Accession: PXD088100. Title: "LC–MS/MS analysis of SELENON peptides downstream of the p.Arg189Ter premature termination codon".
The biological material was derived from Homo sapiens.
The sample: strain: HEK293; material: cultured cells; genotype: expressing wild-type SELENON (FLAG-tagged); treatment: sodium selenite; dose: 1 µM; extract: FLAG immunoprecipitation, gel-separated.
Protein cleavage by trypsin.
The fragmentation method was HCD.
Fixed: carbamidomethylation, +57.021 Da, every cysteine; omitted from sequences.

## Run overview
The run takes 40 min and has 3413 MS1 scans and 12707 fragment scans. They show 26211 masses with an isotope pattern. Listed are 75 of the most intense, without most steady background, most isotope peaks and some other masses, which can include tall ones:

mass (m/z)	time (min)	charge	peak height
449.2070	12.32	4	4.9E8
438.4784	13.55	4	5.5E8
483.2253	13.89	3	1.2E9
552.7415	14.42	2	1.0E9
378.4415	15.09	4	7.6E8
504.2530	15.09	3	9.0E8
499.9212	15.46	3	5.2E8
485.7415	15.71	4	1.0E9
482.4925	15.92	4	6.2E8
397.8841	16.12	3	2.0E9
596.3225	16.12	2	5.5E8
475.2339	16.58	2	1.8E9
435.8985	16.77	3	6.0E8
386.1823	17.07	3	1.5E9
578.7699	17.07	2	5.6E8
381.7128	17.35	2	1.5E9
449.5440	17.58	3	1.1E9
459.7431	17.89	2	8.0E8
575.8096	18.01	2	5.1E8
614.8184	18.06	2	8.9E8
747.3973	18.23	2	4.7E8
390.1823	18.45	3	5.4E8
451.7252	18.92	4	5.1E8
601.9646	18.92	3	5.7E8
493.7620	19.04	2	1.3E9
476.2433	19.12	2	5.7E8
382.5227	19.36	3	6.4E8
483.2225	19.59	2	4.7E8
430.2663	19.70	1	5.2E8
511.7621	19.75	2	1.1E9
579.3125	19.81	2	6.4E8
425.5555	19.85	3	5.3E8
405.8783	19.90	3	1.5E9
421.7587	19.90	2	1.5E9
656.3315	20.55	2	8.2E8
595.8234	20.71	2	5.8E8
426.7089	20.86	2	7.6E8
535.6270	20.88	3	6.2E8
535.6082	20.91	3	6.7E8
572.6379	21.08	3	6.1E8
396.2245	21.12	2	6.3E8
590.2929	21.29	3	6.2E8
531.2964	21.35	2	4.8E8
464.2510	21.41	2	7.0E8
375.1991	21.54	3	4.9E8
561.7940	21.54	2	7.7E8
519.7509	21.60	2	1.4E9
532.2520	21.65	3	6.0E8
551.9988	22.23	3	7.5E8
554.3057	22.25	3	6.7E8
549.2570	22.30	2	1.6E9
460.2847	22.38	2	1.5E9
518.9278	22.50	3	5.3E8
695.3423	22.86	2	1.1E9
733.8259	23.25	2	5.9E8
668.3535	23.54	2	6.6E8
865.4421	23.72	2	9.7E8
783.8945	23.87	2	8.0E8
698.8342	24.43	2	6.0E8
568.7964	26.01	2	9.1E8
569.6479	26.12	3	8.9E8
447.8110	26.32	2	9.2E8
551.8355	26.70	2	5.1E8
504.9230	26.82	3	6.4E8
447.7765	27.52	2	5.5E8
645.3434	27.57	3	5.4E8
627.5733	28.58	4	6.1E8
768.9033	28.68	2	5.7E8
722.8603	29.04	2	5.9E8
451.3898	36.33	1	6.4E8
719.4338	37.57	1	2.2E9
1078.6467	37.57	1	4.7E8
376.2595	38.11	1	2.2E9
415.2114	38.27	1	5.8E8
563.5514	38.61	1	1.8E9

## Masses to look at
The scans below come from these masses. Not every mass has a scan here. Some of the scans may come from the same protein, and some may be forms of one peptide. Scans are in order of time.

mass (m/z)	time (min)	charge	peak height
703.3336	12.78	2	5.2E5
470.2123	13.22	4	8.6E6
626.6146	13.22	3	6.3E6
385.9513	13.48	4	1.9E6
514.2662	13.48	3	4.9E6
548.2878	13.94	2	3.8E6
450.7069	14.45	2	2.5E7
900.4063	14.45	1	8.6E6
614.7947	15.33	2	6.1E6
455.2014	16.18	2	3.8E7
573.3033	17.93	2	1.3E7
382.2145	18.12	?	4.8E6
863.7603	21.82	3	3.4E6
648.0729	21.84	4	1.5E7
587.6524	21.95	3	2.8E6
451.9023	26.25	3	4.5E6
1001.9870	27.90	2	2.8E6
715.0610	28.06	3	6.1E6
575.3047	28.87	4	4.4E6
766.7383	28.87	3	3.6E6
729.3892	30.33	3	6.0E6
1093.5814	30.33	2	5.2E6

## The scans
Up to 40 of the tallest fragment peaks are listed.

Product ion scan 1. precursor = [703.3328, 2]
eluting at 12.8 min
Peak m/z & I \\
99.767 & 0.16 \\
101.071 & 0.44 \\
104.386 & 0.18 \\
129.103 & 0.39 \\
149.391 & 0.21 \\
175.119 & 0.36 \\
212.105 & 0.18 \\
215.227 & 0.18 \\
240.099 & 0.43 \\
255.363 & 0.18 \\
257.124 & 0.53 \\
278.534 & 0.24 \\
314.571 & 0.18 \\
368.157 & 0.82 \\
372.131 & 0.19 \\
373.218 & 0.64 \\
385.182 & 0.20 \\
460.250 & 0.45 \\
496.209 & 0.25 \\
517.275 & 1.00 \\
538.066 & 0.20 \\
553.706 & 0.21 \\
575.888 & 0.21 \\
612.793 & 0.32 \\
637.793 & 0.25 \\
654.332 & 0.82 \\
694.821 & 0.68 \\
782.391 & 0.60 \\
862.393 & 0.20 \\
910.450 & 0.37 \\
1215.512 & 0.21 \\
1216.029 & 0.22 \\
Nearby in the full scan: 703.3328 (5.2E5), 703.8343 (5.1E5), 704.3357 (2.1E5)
Best hit: [Gln->pyro-Glu]-QQQQQQHGSPTR, probability 99%
Source protein: Protein FAM117B (FAM117B, Q6P1L5)
Peaks accounted for: immonium Q at 101.071, y1 at 175.119, a2 at 212.105, b2 at 240.099, internal-QQ at 257.124, b3 at 368.157, y3 at 373.218, internal-QQQ at 385.182, y4 at 460.250, b4 at 496.209, y5 at 517.275, y6 at 654.332, precursor-NH3(2+) at 694.821, y7 at 782.391, y8 at 910.450

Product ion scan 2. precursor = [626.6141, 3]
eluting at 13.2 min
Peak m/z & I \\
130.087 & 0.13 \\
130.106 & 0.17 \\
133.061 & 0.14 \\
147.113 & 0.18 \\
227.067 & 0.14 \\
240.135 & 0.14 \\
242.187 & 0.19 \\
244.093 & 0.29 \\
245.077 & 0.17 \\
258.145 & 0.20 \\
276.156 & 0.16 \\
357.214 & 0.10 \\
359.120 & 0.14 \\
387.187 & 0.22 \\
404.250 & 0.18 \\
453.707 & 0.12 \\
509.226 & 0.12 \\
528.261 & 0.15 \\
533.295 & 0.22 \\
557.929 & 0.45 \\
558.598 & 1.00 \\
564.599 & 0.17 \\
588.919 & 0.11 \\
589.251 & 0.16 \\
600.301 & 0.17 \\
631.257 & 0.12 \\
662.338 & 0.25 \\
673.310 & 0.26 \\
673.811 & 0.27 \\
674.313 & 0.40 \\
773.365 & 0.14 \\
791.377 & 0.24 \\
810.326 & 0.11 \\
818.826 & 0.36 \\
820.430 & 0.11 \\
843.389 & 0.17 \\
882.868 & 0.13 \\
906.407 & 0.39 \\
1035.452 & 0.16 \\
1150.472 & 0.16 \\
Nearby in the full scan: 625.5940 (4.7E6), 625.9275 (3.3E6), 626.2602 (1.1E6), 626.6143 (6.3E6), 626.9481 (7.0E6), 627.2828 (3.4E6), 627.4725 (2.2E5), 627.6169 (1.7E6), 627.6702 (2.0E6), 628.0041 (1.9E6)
Best hit: LKDQDQDEDEEEKEK, probability 99%
Source protein: General transcription factor IIF subunit 1 (GTF2F1, P35269)
Peaks accounted for: y1-NH3 at 130.087, y1 at 147.113, internal-DE-H2O at 227.067, b2 at 242.187, internal-DQ at 244.093, internal-DE at 245.077, y2-H2O at 258.145, y2 at 276.156, b3 at 357.214, internal-DQD at 359.120, y6-H2O(2+) at 387.187, y3 at 404.250, y7(2+) at 453.707, y8-H2O(2+) at 509.226, y4 at 533.295, y14(3+) at 588.919, y14(3+) 13C at 589.251, b5 at 600.301, y10-NH3(2+) at 631.257, y5 at 662.338, y6-H2O at 773.365, y6 at 791.377, y13-NH3(2+) at 810.326, y13(2+) at 818.826, b7 at 843.389, y14(2+) at 882.868, y7 at 906.407, y8 at 1035.452, y9 at 1150.472

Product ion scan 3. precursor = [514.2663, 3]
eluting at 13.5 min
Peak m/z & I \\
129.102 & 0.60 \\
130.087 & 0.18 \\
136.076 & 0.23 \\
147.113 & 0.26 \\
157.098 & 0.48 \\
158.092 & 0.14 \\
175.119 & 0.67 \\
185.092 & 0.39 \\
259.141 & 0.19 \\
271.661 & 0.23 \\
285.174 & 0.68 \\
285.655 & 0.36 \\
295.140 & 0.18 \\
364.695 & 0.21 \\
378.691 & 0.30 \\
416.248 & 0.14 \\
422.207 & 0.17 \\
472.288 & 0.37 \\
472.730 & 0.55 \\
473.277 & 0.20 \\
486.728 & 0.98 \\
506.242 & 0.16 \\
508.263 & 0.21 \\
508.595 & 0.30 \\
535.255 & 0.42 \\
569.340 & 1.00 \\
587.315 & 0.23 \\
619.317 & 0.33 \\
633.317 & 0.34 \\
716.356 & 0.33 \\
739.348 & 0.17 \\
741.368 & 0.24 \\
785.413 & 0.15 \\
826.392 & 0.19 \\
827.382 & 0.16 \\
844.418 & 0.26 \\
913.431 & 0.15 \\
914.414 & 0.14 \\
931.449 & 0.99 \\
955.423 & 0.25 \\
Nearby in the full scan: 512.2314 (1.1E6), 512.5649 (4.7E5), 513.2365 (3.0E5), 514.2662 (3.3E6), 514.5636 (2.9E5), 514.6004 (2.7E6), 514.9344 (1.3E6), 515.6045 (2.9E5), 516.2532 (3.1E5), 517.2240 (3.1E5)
Best hit: RRQEGESEPPVTR, probability 99%
Source protein: tRNA (uracil-5-)-methyltransferase homolog A (TRMT2A, Q8IZ69)
Peaks accounted for: y1-NH3 at 158.092, y1 at 175.119, y2-NH3 at 259.141, y5(2+) at 285.174, b4(2+) at 285.655, b6(2+) at 378.691, b7(2+) at 422.207, y4 at 472.288, b8(2+) at 486.728, precursor-H2O(3+) at 508.263, precursor-NH3(3+) at 508.595, b9(2+) at 535.255, y5 at 569.340, b11(2+) at 633.317, b6-NH3 at 739.348, y7 at 785.413, b8-NH3 at 955.423

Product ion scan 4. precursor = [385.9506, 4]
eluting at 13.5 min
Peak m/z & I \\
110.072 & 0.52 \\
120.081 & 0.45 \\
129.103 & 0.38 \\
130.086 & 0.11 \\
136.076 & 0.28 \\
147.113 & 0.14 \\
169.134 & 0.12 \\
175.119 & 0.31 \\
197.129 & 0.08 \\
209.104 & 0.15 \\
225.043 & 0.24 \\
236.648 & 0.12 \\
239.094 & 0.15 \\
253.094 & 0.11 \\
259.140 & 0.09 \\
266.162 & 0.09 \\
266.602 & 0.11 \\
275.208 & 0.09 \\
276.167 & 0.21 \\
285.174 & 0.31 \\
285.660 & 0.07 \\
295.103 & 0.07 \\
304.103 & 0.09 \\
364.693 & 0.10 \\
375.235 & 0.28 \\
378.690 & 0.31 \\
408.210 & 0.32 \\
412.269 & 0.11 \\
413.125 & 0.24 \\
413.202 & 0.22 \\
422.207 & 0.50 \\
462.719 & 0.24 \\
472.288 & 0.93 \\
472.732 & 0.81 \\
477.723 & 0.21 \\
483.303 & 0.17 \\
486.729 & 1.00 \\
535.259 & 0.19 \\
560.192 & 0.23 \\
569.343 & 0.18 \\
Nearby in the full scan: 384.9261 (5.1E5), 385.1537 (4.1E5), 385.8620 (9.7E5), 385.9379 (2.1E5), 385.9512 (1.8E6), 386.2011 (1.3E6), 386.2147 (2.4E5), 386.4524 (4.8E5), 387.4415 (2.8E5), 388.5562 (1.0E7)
The same neutral mass as scan 3, in a different charge state and at about the same time. The peaks in common include that scan's b6(2+), b7(2+), b8(2+), b9(2+), y1, y4, y5 and y5(2+).
Best hit: RRQEGESEPPVTR, probability 99%
Source protein: tRNA (uracil-5-)-methyltransferase homolog A (TRMT2A, Q8IZ69)
Peaks accounted for: internal-PV-CO at 169.134, y1 at 175.119, internal-PV at 197.129, y4(2+) at 236.648, y2-NH3 at 259.140, y2 at 276.167, y5(2+) at 285.174, b4(2+) at 285.660, y3 at 375.235, b6(2+) at 378.690, b7-H2O(2+) at 413.202, b7(2+) at 422.207, y4 at 472.288, b8-H2O(2+) at 477.723, b8(2+) at 486.729, b9(2+) at 535.259, y5 at 569.343

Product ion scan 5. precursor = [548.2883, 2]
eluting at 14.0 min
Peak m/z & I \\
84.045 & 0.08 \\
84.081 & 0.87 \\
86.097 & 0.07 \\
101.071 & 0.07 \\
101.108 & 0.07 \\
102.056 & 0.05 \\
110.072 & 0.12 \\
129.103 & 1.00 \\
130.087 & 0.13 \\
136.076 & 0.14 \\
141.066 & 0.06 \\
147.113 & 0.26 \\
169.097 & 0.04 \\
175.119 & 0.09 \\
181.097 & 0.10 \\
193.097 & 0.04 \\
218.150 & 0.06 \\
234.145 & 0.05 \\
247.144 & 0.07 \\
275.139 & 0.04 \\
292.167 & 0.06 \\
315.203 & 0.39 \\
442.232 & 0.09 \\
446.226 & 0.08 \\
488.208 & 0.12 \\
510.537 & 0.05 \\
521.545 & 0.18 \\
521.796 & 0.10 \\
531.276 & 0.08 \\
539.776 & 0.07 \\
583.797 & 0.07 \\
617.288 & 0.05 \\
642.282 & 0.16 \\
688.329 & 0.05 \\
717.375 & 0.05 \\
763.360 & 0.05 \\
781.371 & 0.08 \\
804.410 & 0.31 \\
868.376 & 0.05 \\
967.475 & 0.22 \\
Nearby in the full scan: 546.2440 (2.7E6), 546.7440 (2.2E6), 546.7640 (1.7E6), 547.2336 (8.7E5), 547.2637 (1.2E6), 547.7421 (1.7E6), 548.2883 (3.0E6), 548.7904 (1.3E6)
Best hit: KYSSVSEPAK, probability 99%
Source protein: Phospholipase A-2-activating protein (PLAA, Q9Y263)
Peaks accounted for: immonium E-H2O at 84.045, immonium K-NH3 at 84.081, a1 at 101.108, immonium E at 102.056, y1-H2O at 129.103, y1-NH3 at 130.087, immonium Y at 136.076, y1 at 147.113, y2 at 218.150, b2-NH3 at 275.139, b2 at 292.167, y3 at 315.203, y5 at 531.276, precursor-NH3(2+) at 539.776, y7 at 717.375, b7-H2O at 763.360, b7 at 781.371, y8 at 804.410, y9 at 967.475

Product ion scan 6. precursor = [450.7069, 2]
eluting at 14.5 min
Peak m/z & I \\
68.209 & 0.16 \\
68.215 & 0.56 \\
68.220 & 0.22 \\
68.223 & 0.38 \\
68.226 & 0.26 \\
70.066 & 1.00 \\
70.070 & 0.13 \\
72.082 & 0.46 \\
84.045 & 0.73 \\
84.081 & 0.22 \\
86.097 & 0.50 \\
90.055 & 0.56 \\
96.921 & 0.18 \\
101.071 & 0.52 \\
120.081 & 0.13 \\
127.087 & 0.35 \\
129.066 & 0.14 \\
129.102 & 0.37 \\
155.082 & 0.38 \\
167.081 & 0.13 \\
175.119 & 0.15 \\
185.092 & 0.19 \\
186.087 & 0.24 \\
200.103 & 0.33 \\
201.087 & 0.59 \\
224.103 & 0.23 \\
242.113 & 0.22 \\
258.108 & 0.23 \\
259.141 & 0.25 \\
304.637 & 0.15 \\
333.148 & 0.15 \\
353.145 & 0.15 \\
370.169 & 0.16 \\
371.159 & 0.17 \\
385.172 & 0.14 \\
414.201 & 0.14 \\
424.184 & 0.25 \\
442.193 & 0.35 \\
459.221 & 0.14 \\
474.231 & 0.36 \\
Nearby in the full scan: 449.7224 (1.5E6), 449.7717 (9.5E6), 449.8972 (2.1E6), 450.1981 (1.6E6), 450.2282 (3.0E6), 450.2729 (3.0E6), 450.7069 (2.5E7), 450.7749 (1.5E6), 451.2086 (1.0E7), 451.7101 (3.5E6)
Best hit: GPSEAPSGQA, probability 99%
Source protein: Dipeptidyl peptidase 3 (DPP3, Q9NY33)
Peaks accounted for: immonium P at 70.066, immonium E-H2O at 84.045, y1 at 90.055, immonium Q at 101.071, a2 at 127.087, b2 at 155.082, y2-H2O at 200.103, y2-NH3 at 201.087, b3-H2O at 224.103, b3 at 242.113, y3-NH3 at 258.108, b4-H2O at 353.145, b4 at 371.159, internal-PSEA at 385.172, a5 at 414.201, b5-H2O at 424.184, b5 at 442.193, y5 at 459.221

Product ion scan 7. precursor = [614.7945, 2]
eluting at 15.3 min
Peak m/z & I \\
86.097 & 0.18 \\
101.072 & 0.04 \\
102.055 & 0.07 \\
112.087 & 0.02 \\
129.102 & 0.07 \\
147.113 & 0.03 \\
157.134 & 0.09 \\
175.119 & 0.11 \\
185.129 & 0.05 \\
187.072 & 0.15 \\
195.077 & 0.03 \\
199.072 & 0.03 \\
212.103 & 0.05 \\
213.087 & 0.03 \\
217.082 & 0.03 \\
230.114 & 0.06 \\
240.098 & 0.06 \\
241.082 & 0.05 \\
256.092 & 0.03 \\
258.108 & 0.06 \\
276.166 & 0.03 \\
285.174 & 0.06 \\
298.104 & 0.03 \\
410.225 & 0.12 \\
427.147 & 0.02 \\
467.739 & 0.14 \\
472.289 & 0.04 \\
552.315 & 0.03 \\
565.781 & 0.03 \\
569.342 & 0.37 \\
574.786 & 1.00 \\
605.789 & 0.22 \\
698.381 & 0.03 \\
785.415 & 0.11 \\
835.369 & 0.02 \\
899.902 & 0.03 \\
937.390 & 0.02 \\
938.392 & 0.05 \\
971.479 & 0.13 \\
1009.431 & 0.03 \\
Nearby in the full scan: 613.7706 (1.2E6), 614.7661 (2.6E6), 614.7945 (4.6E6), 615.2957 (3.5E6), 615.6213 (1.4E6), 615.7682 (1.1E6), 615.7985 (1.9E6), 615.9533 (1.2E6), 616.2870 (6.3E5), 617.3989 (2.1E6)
Relative to scan 4, the neutral mass is about 312.20 Da lighter. Shared peaks include scan 4's y1, y2, y4, y5 and y5(2+).
Best hit: QEGESEPPVTR, probability 99%
Source protein: tRNA (uracil-5-)-methyltransferase homolog A (TRMT2A, Q8IZ69)
Peaks accounted for: a1 at 101.072, immonium E at 102.055, immonium R-NH3 at 112.087, y1 at 175.119, a2 at 230.114, b2-H2O at 240.098, b2-NH3 at 241.082, b2 at 258.108, y2 at 276.166, y5(2+) at 285.174, b3-NH3 at 298.104, b4-NH3 at 427.147, y4 at 472.289, y5-NH3 at 552.315, y5 at 569.342, precursor-H2O(2+) at 605.789, y6 at 698.381, y7 at 785.415, y9 at 971.479

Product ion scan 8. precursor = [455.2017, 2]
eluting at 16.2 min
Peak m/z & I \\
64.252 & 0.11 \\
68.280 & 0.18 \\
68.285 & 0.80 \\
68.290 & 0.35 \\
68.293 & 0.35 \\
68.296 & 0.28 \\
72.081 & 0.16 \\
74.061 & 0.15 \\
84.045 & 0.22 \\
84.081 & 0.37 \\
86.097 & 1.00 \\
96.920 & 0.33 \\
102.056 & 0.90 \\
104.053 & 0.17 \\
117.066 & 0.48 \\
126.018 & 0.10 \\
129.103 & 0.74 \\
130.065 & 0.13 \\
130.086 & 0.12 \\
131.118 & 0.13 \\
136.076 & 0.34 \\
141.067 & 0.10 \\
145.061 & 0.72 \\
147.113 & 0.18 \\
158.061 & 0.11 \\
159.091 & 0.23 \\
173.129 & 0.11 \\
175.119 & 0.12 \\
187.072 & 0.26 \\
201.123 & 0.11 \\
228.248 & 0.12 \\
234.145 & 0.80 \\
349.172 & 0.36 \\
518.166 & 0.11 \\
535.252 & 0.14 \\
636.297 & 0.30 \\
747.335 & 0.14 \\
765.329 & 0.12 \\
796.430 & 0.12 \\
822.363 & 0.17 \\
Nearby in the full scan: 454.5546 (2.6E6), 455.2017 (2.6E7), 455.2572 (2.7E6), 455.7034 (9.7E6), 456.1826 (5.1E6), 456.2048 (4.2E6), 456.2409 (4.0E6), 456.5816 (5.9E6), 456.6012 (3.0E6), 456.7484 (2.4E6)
Best hit: SGETWDSK, probability 99%
Source protein: Dipeptidyl peptidase 3 (DPP3, Q9NY33)
Peaks accounted for: immonium T at 74.061, immonium E-H2O at 84.045, immonium K-NH3 at 84.081, immonium E at 102.056, a2 at 117.066, y1-H2O at 129.103, y1-NH3 at 130.086, b2 at 145.061, y1 at 147.113, immonium W at 159.091, y2 at 234.145, y3 at 349.172, y4 at 535.252, y5 at 636.297, y6-H2O at 747.335, y7 at 822.363

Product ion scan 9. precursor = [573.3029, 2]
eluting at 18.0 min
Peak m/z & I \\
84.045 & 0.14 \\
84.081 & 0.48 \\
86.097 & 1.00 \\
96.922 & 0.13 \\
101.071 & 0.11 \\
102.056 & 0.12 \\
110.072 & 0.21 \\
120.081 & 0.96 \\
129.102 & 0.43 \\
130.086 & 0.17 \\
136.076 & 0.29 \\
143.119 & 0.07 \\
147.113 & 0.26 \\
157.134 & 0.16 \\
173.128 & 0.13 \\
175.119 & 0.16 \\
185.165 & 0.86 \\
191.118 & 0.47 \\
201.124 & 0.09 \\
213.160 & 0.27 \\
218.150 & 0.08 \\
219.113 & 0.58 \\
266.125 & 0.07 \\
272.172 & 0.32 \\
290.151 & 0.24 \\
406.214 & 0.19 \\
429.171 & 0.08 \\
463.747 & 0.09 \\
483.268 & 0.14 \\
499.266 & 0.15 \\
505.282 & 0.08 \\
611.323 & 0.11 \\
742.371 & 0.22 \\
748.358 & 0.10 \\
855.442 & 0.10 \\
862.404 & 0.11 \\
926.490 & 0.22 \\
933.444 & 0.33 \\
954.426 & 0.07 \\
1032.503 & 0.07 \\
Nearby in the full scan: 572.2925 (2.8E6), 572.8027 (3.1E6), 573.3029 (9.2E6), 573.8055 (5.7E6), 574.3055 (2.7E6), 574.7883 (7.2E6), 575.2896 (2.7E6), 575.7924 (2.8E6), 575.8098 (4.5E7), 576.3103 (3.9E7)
Best hit: LVANNEVCVK, probability 99%
Source protein: Kelch-like protein 11 (KLHL11, Q9NVR0)
Peaks accounted for: immonium E-H2O at 84.045, immonium K-NH3 at 84.081, immonium L/I at 86.097, immonium E at 102.056, y1-H2O at 129.102, y1-NH3 at 130.086, y1 at 147.113, a2 at 185.165, b2 at 213.160, y3 at 406.214, internal-ANNE at 429.171, y4 at 505.282, y6 at 748.358, y7 at 862.404, y8 at 933.444, y9 at 1032.503

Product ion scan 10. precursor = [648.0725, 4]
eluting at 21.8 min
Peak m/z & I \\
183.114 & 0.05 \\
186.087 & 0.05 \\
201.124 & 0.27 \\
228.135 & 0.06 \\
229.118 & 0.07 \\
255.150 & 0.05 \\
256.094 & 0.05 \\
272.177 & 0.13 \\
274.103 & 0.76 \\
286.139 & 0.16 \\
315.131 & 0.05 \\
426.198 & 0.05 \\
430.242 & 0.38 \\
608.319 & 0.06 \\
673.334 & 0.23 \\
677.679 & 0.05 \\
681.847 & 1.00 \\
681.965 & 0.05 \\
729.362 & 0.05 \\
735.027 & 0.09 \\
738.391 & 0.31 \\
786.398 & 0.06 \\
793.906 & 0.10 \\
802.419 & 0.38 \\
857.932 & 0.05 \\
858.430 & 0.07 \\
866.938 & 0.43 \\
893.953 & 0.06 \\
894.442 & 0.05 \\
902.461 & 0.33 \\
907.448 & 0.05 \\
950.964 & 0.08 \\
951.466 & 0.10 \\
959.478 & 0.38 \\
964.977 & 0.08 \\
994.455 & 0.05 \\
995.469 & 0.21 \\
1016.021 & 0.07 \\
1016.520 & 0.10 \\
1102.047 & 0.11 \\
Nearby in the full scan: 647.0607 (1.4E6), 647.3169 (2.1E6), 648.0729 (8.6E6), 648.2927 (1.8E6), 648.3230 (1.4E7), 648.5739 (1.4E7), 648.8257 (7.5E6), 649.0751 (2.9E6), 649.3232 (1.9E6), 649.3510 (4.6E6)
Best hit: TGDLGDINAEQLPGREHLNEPGTR, probability 99%
Source protein: Phospholipase A-2-activating protein (PLAA, Q9Y263)
Peaks accounted for: internal-NA at 186.087, internal-DL-CO at 201.124, internal-IN at 228.135, internal-DL at 229.118, b3-H2O at 256.094, b3 at 274.103, internal-GDL at 286.139, internal-NAE at 315.131, b5-H2O at 426.198, y4 at 430.242, y6 at 673.334, y12(2+) at 681.847, y20(3+) at 735.027, y13(2+) at 738.391, y14-NH3(2+) at 793.906, y14(2+) at 802.419, y15-H2O(2+) at 857.932, y15-NH3(2+) at 858.430, y15(2+) at 866.938, y16-NH3(2+) at 893.953, y16(2+) at 902.461, y17-NH3(2+) at 950.964, y17-NH3(2+) 13C at 951.466, y17(2+) at 959.478, y18(2+) at 1016.021, y18(2+) 13C at 1016.520, y20(2+) at 1102.047

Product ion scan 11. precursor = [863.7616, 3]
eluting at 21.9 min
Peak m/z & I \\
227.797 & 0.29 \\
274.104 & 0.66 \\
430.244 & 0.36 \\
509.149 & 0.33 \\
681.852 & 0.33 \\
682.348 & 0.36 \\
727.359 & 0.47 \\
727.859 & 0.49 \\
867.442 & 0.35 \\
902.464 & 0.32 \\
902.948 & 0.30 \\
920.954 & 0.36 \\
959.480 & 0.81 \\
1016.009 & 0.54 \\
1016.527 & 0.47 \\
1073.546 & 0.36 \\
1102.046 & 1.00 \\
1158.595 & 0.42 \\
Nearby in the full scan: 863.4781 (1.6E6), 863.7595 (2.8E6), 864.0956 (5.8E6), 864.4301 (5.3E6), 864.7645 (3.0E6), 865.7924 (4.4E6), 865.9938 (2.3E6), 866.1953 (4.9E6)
Same neutral mass as scan 10, at another charge and at about the same time. The peaks in common include scan 10's b3, y4, y12(2+), y16(2+), y17(2+) and y20(2+).
Best hit: TGDLGDINAEQLPGREHLNEPGTR, probability 90%
Source protein: Phospholipase A-2-activating protein (PLAA, Q9Y263)
Peaks accounted for: b3 at 274.104, y4 at 430.244, y12(2+) at 681.852, y12(2+) 13C at 682.348, y16(2+) at 902.464, y17(2+) at 959.480, b19(2+) at 1016.009, y19(2+) at 1073.546, y20(2+) at 1102.046, y21(2+) at 1158.595

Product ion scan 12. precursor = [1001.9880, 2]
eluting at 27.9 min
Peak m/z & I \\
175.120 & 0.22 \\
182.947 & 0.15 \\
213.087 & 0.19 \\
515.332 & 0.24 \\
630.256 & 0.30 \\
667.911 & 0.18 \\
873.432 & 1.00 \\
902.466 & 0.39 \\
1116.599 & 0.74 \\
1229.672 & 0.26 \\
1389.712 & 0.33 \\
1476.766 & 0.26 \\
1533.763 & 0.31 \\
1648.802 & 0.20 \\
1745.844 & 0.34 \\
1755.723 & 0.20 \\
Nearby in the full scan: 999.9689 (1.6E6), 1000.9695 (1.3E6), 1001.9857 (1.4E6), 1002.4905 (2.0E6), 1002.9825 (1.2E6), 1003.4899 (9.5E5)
Best hit: WAPDGSCILTNSADNILR, probability 99%
Source protein: Telomerase Cajal body protein 1 (WRAP53, Q9BUR4)
Peaks accounted for: y1 at 175.120, internal-PD at 213.087, y4 at 515.332, internal-PDGSCI at 630.256, y16(2+) at 873.432, y8 at 902.466, y10 at 1116.599, y11 at 1229.672, y12 at 1389.712, y13 at 1476.766, y14 at 1533.763, y15 at 1648.802, y16 at 1745.844

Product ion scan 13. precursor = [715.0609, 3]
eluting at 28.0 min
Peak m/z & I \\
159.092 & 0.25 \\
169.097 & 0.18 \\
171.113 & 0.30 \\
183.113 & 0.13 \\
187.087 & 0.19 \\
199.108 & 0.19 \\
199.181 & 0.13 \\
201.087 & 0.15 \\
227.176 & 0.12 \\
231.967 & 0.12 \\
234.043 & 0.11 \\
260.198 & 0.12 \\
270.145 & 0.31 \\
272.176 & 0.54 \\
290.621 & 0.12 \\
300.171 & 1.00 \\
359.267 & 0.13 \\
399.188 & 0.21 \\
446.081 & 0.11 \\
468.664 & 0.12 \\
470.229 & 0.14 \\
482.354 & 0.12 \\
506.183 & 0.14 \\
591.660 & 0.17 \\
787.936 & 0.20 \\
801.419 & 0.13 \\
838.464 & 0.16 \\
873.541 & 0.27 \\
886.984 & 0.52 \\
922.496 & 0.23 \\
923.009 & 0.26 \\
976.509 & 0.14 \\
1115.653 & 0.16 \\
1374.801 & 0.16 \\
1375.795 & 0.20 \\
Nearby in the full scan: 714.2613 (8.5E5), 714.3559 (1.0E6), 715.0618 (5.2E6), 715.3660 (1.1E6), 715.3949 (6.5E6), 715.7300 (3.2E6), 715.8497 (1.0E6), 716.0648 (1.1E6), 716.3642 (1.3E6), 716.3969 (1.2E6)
Best hit: IWAPTAEASTELTGLKDVIK, probability 90%
Source protein: DDB1- and CUL4-associated factor 8 (DCAF8, Q5TAQ9)
Peaks accounted for: immonium W at 159.092, internal-AP at 169.097, internal-GL at 171.113, internal-PT at 199.108, internal-AE at 201.087, y2 at 260.198, internal-APT at 270.145, a2 at 272.176, b2 at 300.171, y3 at 359.267, internal-PTAE at 399.188, internal-PTAEA at 470.229, y17(3+) at 591.660, y15(2+) at 787.936, y16(2+) at 838.464, y8 at 873.541, y17(2+) at 886.984, y18(2+) at 922.496, y10 at 1115.653, y13 at 1374.801, y13 13C at 1375.795

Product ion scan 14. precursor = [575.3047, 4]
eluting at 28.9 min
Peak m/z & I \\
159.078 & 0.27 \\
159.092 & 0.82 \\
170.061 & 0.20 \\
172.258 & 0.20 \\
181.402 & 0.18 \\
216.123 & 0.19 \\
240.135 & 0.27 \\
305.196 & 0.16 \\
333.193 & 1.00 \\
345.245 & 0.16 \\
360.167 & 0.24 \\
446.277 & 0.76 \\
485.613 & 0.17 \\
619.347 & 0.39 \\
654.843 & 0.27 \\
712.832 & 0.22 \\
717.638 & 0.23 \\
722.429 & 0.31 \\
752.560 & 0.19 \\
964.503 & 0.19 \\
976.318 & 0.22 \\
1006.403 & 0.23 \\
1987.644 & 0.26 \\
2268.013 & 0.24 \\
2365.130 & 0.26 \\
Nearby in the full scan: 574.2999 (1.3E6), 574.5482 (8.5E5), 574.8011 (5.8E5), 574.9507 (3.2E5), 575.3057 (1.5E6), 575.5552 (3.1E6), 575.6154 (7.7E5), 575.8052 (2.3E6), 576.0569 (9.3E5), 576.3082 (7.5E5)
Best hit: EKLTFLEEDDKDLYILWK, probability 90%
Source protein: Dipeptidyl peptidase 3 (DPP3, Q9NY33)
Peaks accounted for: immonium W at 159.092, b2-H2O at 240.135, y2 at 333.193, y3 at 446.277, b5 at 619.347, y10(2+) at 654.843, y5 at 722.429, y15(2+) at 964.503

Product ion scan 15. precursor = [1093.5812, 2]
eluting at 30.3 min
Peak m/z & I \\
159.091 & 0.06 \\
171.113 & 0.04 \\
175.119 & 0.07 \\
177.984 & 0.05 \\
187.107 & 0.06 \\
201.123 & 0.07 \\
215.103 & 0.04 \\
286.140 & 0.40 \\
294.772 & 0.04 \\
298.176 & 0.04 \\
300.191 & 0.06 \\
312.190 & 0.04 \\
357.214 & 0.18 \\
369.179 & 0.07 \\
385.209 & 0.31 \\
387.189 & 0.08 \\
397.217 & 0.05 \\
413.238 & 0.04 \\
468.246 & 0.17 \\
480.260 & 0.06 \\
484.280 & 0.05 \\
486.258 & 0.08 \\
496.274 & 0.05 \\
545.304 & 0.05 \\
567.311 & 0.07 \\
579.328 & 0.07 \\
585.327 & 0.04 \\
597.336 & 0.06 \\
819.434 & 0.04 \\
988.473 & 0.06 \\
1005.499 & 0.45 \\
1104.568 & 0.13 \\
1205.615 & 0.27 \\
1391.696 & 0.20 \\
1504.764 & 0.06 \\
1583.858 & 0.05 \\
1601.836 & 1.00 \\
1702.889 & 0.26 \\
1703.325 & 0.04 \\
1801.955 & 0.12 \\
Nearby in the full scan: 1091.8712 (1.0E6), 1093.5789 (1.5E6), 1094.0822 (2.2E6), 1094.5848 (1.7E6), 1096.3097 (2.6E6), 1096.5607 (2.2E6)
Best hit: VADVVTPLWTVPYAEQLER, probability 99%
Source protein: tRNA (uracil-5-)-methyltransferase homolog A (TRMT2A, Q8IZ69)
Peaks accounted for: immonium W at 159.091, b2 at 171.113, y1 at 175.119, internal-DV-CO at 187.107, internal-VT at 201.123, internal-DV at 215.103, b3 at 286.140, internal-VTP at 298.176, internal-VVT at 300.191, internal-TPL at 312.190, a4 at 357.214, b4 at 385.209, b5 at 484.280, y4 at 545.304, b6-H2O at 567.311, b6 at 585.327, internal-PLWTV at 597.336, y8-NH3 at 988.473, y8 at 1005.499, y9 at 1104.568, y10 at 1205.615, y11 at 1391.696, y12 at 1504.764, y13 at 1601.836, y14 at 1702.889, y15 at 1801.955

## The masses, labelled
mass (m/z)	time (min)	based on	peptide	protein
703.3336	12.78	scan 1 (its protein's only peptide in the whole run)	[Gln->pyro-Glu]-QQQQQQHGSPTR	FAM117B (rests on one peptide)
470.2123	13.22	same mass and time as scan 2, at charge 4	LKDQDQDEDEEEKEK	GTF2F1
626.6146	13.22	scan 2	LKDQDQDEDEEEKEK	GTF2F1
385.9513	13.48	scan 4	RRQEGESEPPVTR	TRMT2A
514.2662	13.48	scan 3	RRQEGESEPPVTR	TRMT2A
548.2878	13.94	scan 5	KYSSVSEPAK	PLAA
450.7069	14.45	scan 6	GPSEAPSGQA	DPP3
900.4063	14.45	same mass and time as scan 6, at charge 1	GPSEAPSGQA	DPP3
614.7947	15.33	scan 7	QEGESEPPVTR	TRMT2A
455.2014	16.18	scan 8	SGETWDSK	DPP3
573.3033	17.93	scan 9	LVANNEVCVK	KLHL11
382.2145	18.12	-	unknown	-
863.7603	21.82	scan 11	TGDLGDINAEQLPGREHLNEPGTR	PLAA
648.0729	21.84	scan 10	TGDLGDINAEQLPGREHLNEPGTR	PLAA
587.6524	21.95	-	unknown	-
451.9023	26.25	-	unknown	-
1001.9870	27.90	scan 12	WAPDGSCILTNSADNILR	WRAP53
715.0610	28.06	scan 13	IWAPTAEASTELTGLKDVIK	DCAF8
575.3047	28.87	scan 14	EKLTFLEEDDKDLYILWK	DPP3
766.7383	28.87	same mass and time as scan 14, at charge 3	EKLTFLEEDDKDLYILWK	DPP3
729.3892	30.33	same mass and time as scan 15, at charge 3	VADVVTPLWTVPYAEQLER	TRMT2A
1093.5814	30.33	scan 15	VADVVTPLWTVPYAEQLER	TRMT2A

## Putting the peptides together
- Scans 3, 4, 7 and 15: 3 peptides of tRNA (uracil-5-)-methyltransferase homolog A (TRMT2A, Q8IZ69). These scans cover residues 155-186 of its 625 residues.
- Scans 5, 10 and 11: 2 peptides of Phospholipase A-2-activating protein (PLAA, Q9Y263). These scans cover residues 326-349 and 774-783 of its 795 residues.
- Scans 6, 8 and 14: 3 peptides of Dipeptidyl peptidase 3 (DPP3, Q9NY33). These scans cover residues 422-439, 491-498 and 728-737 of its 737 residues.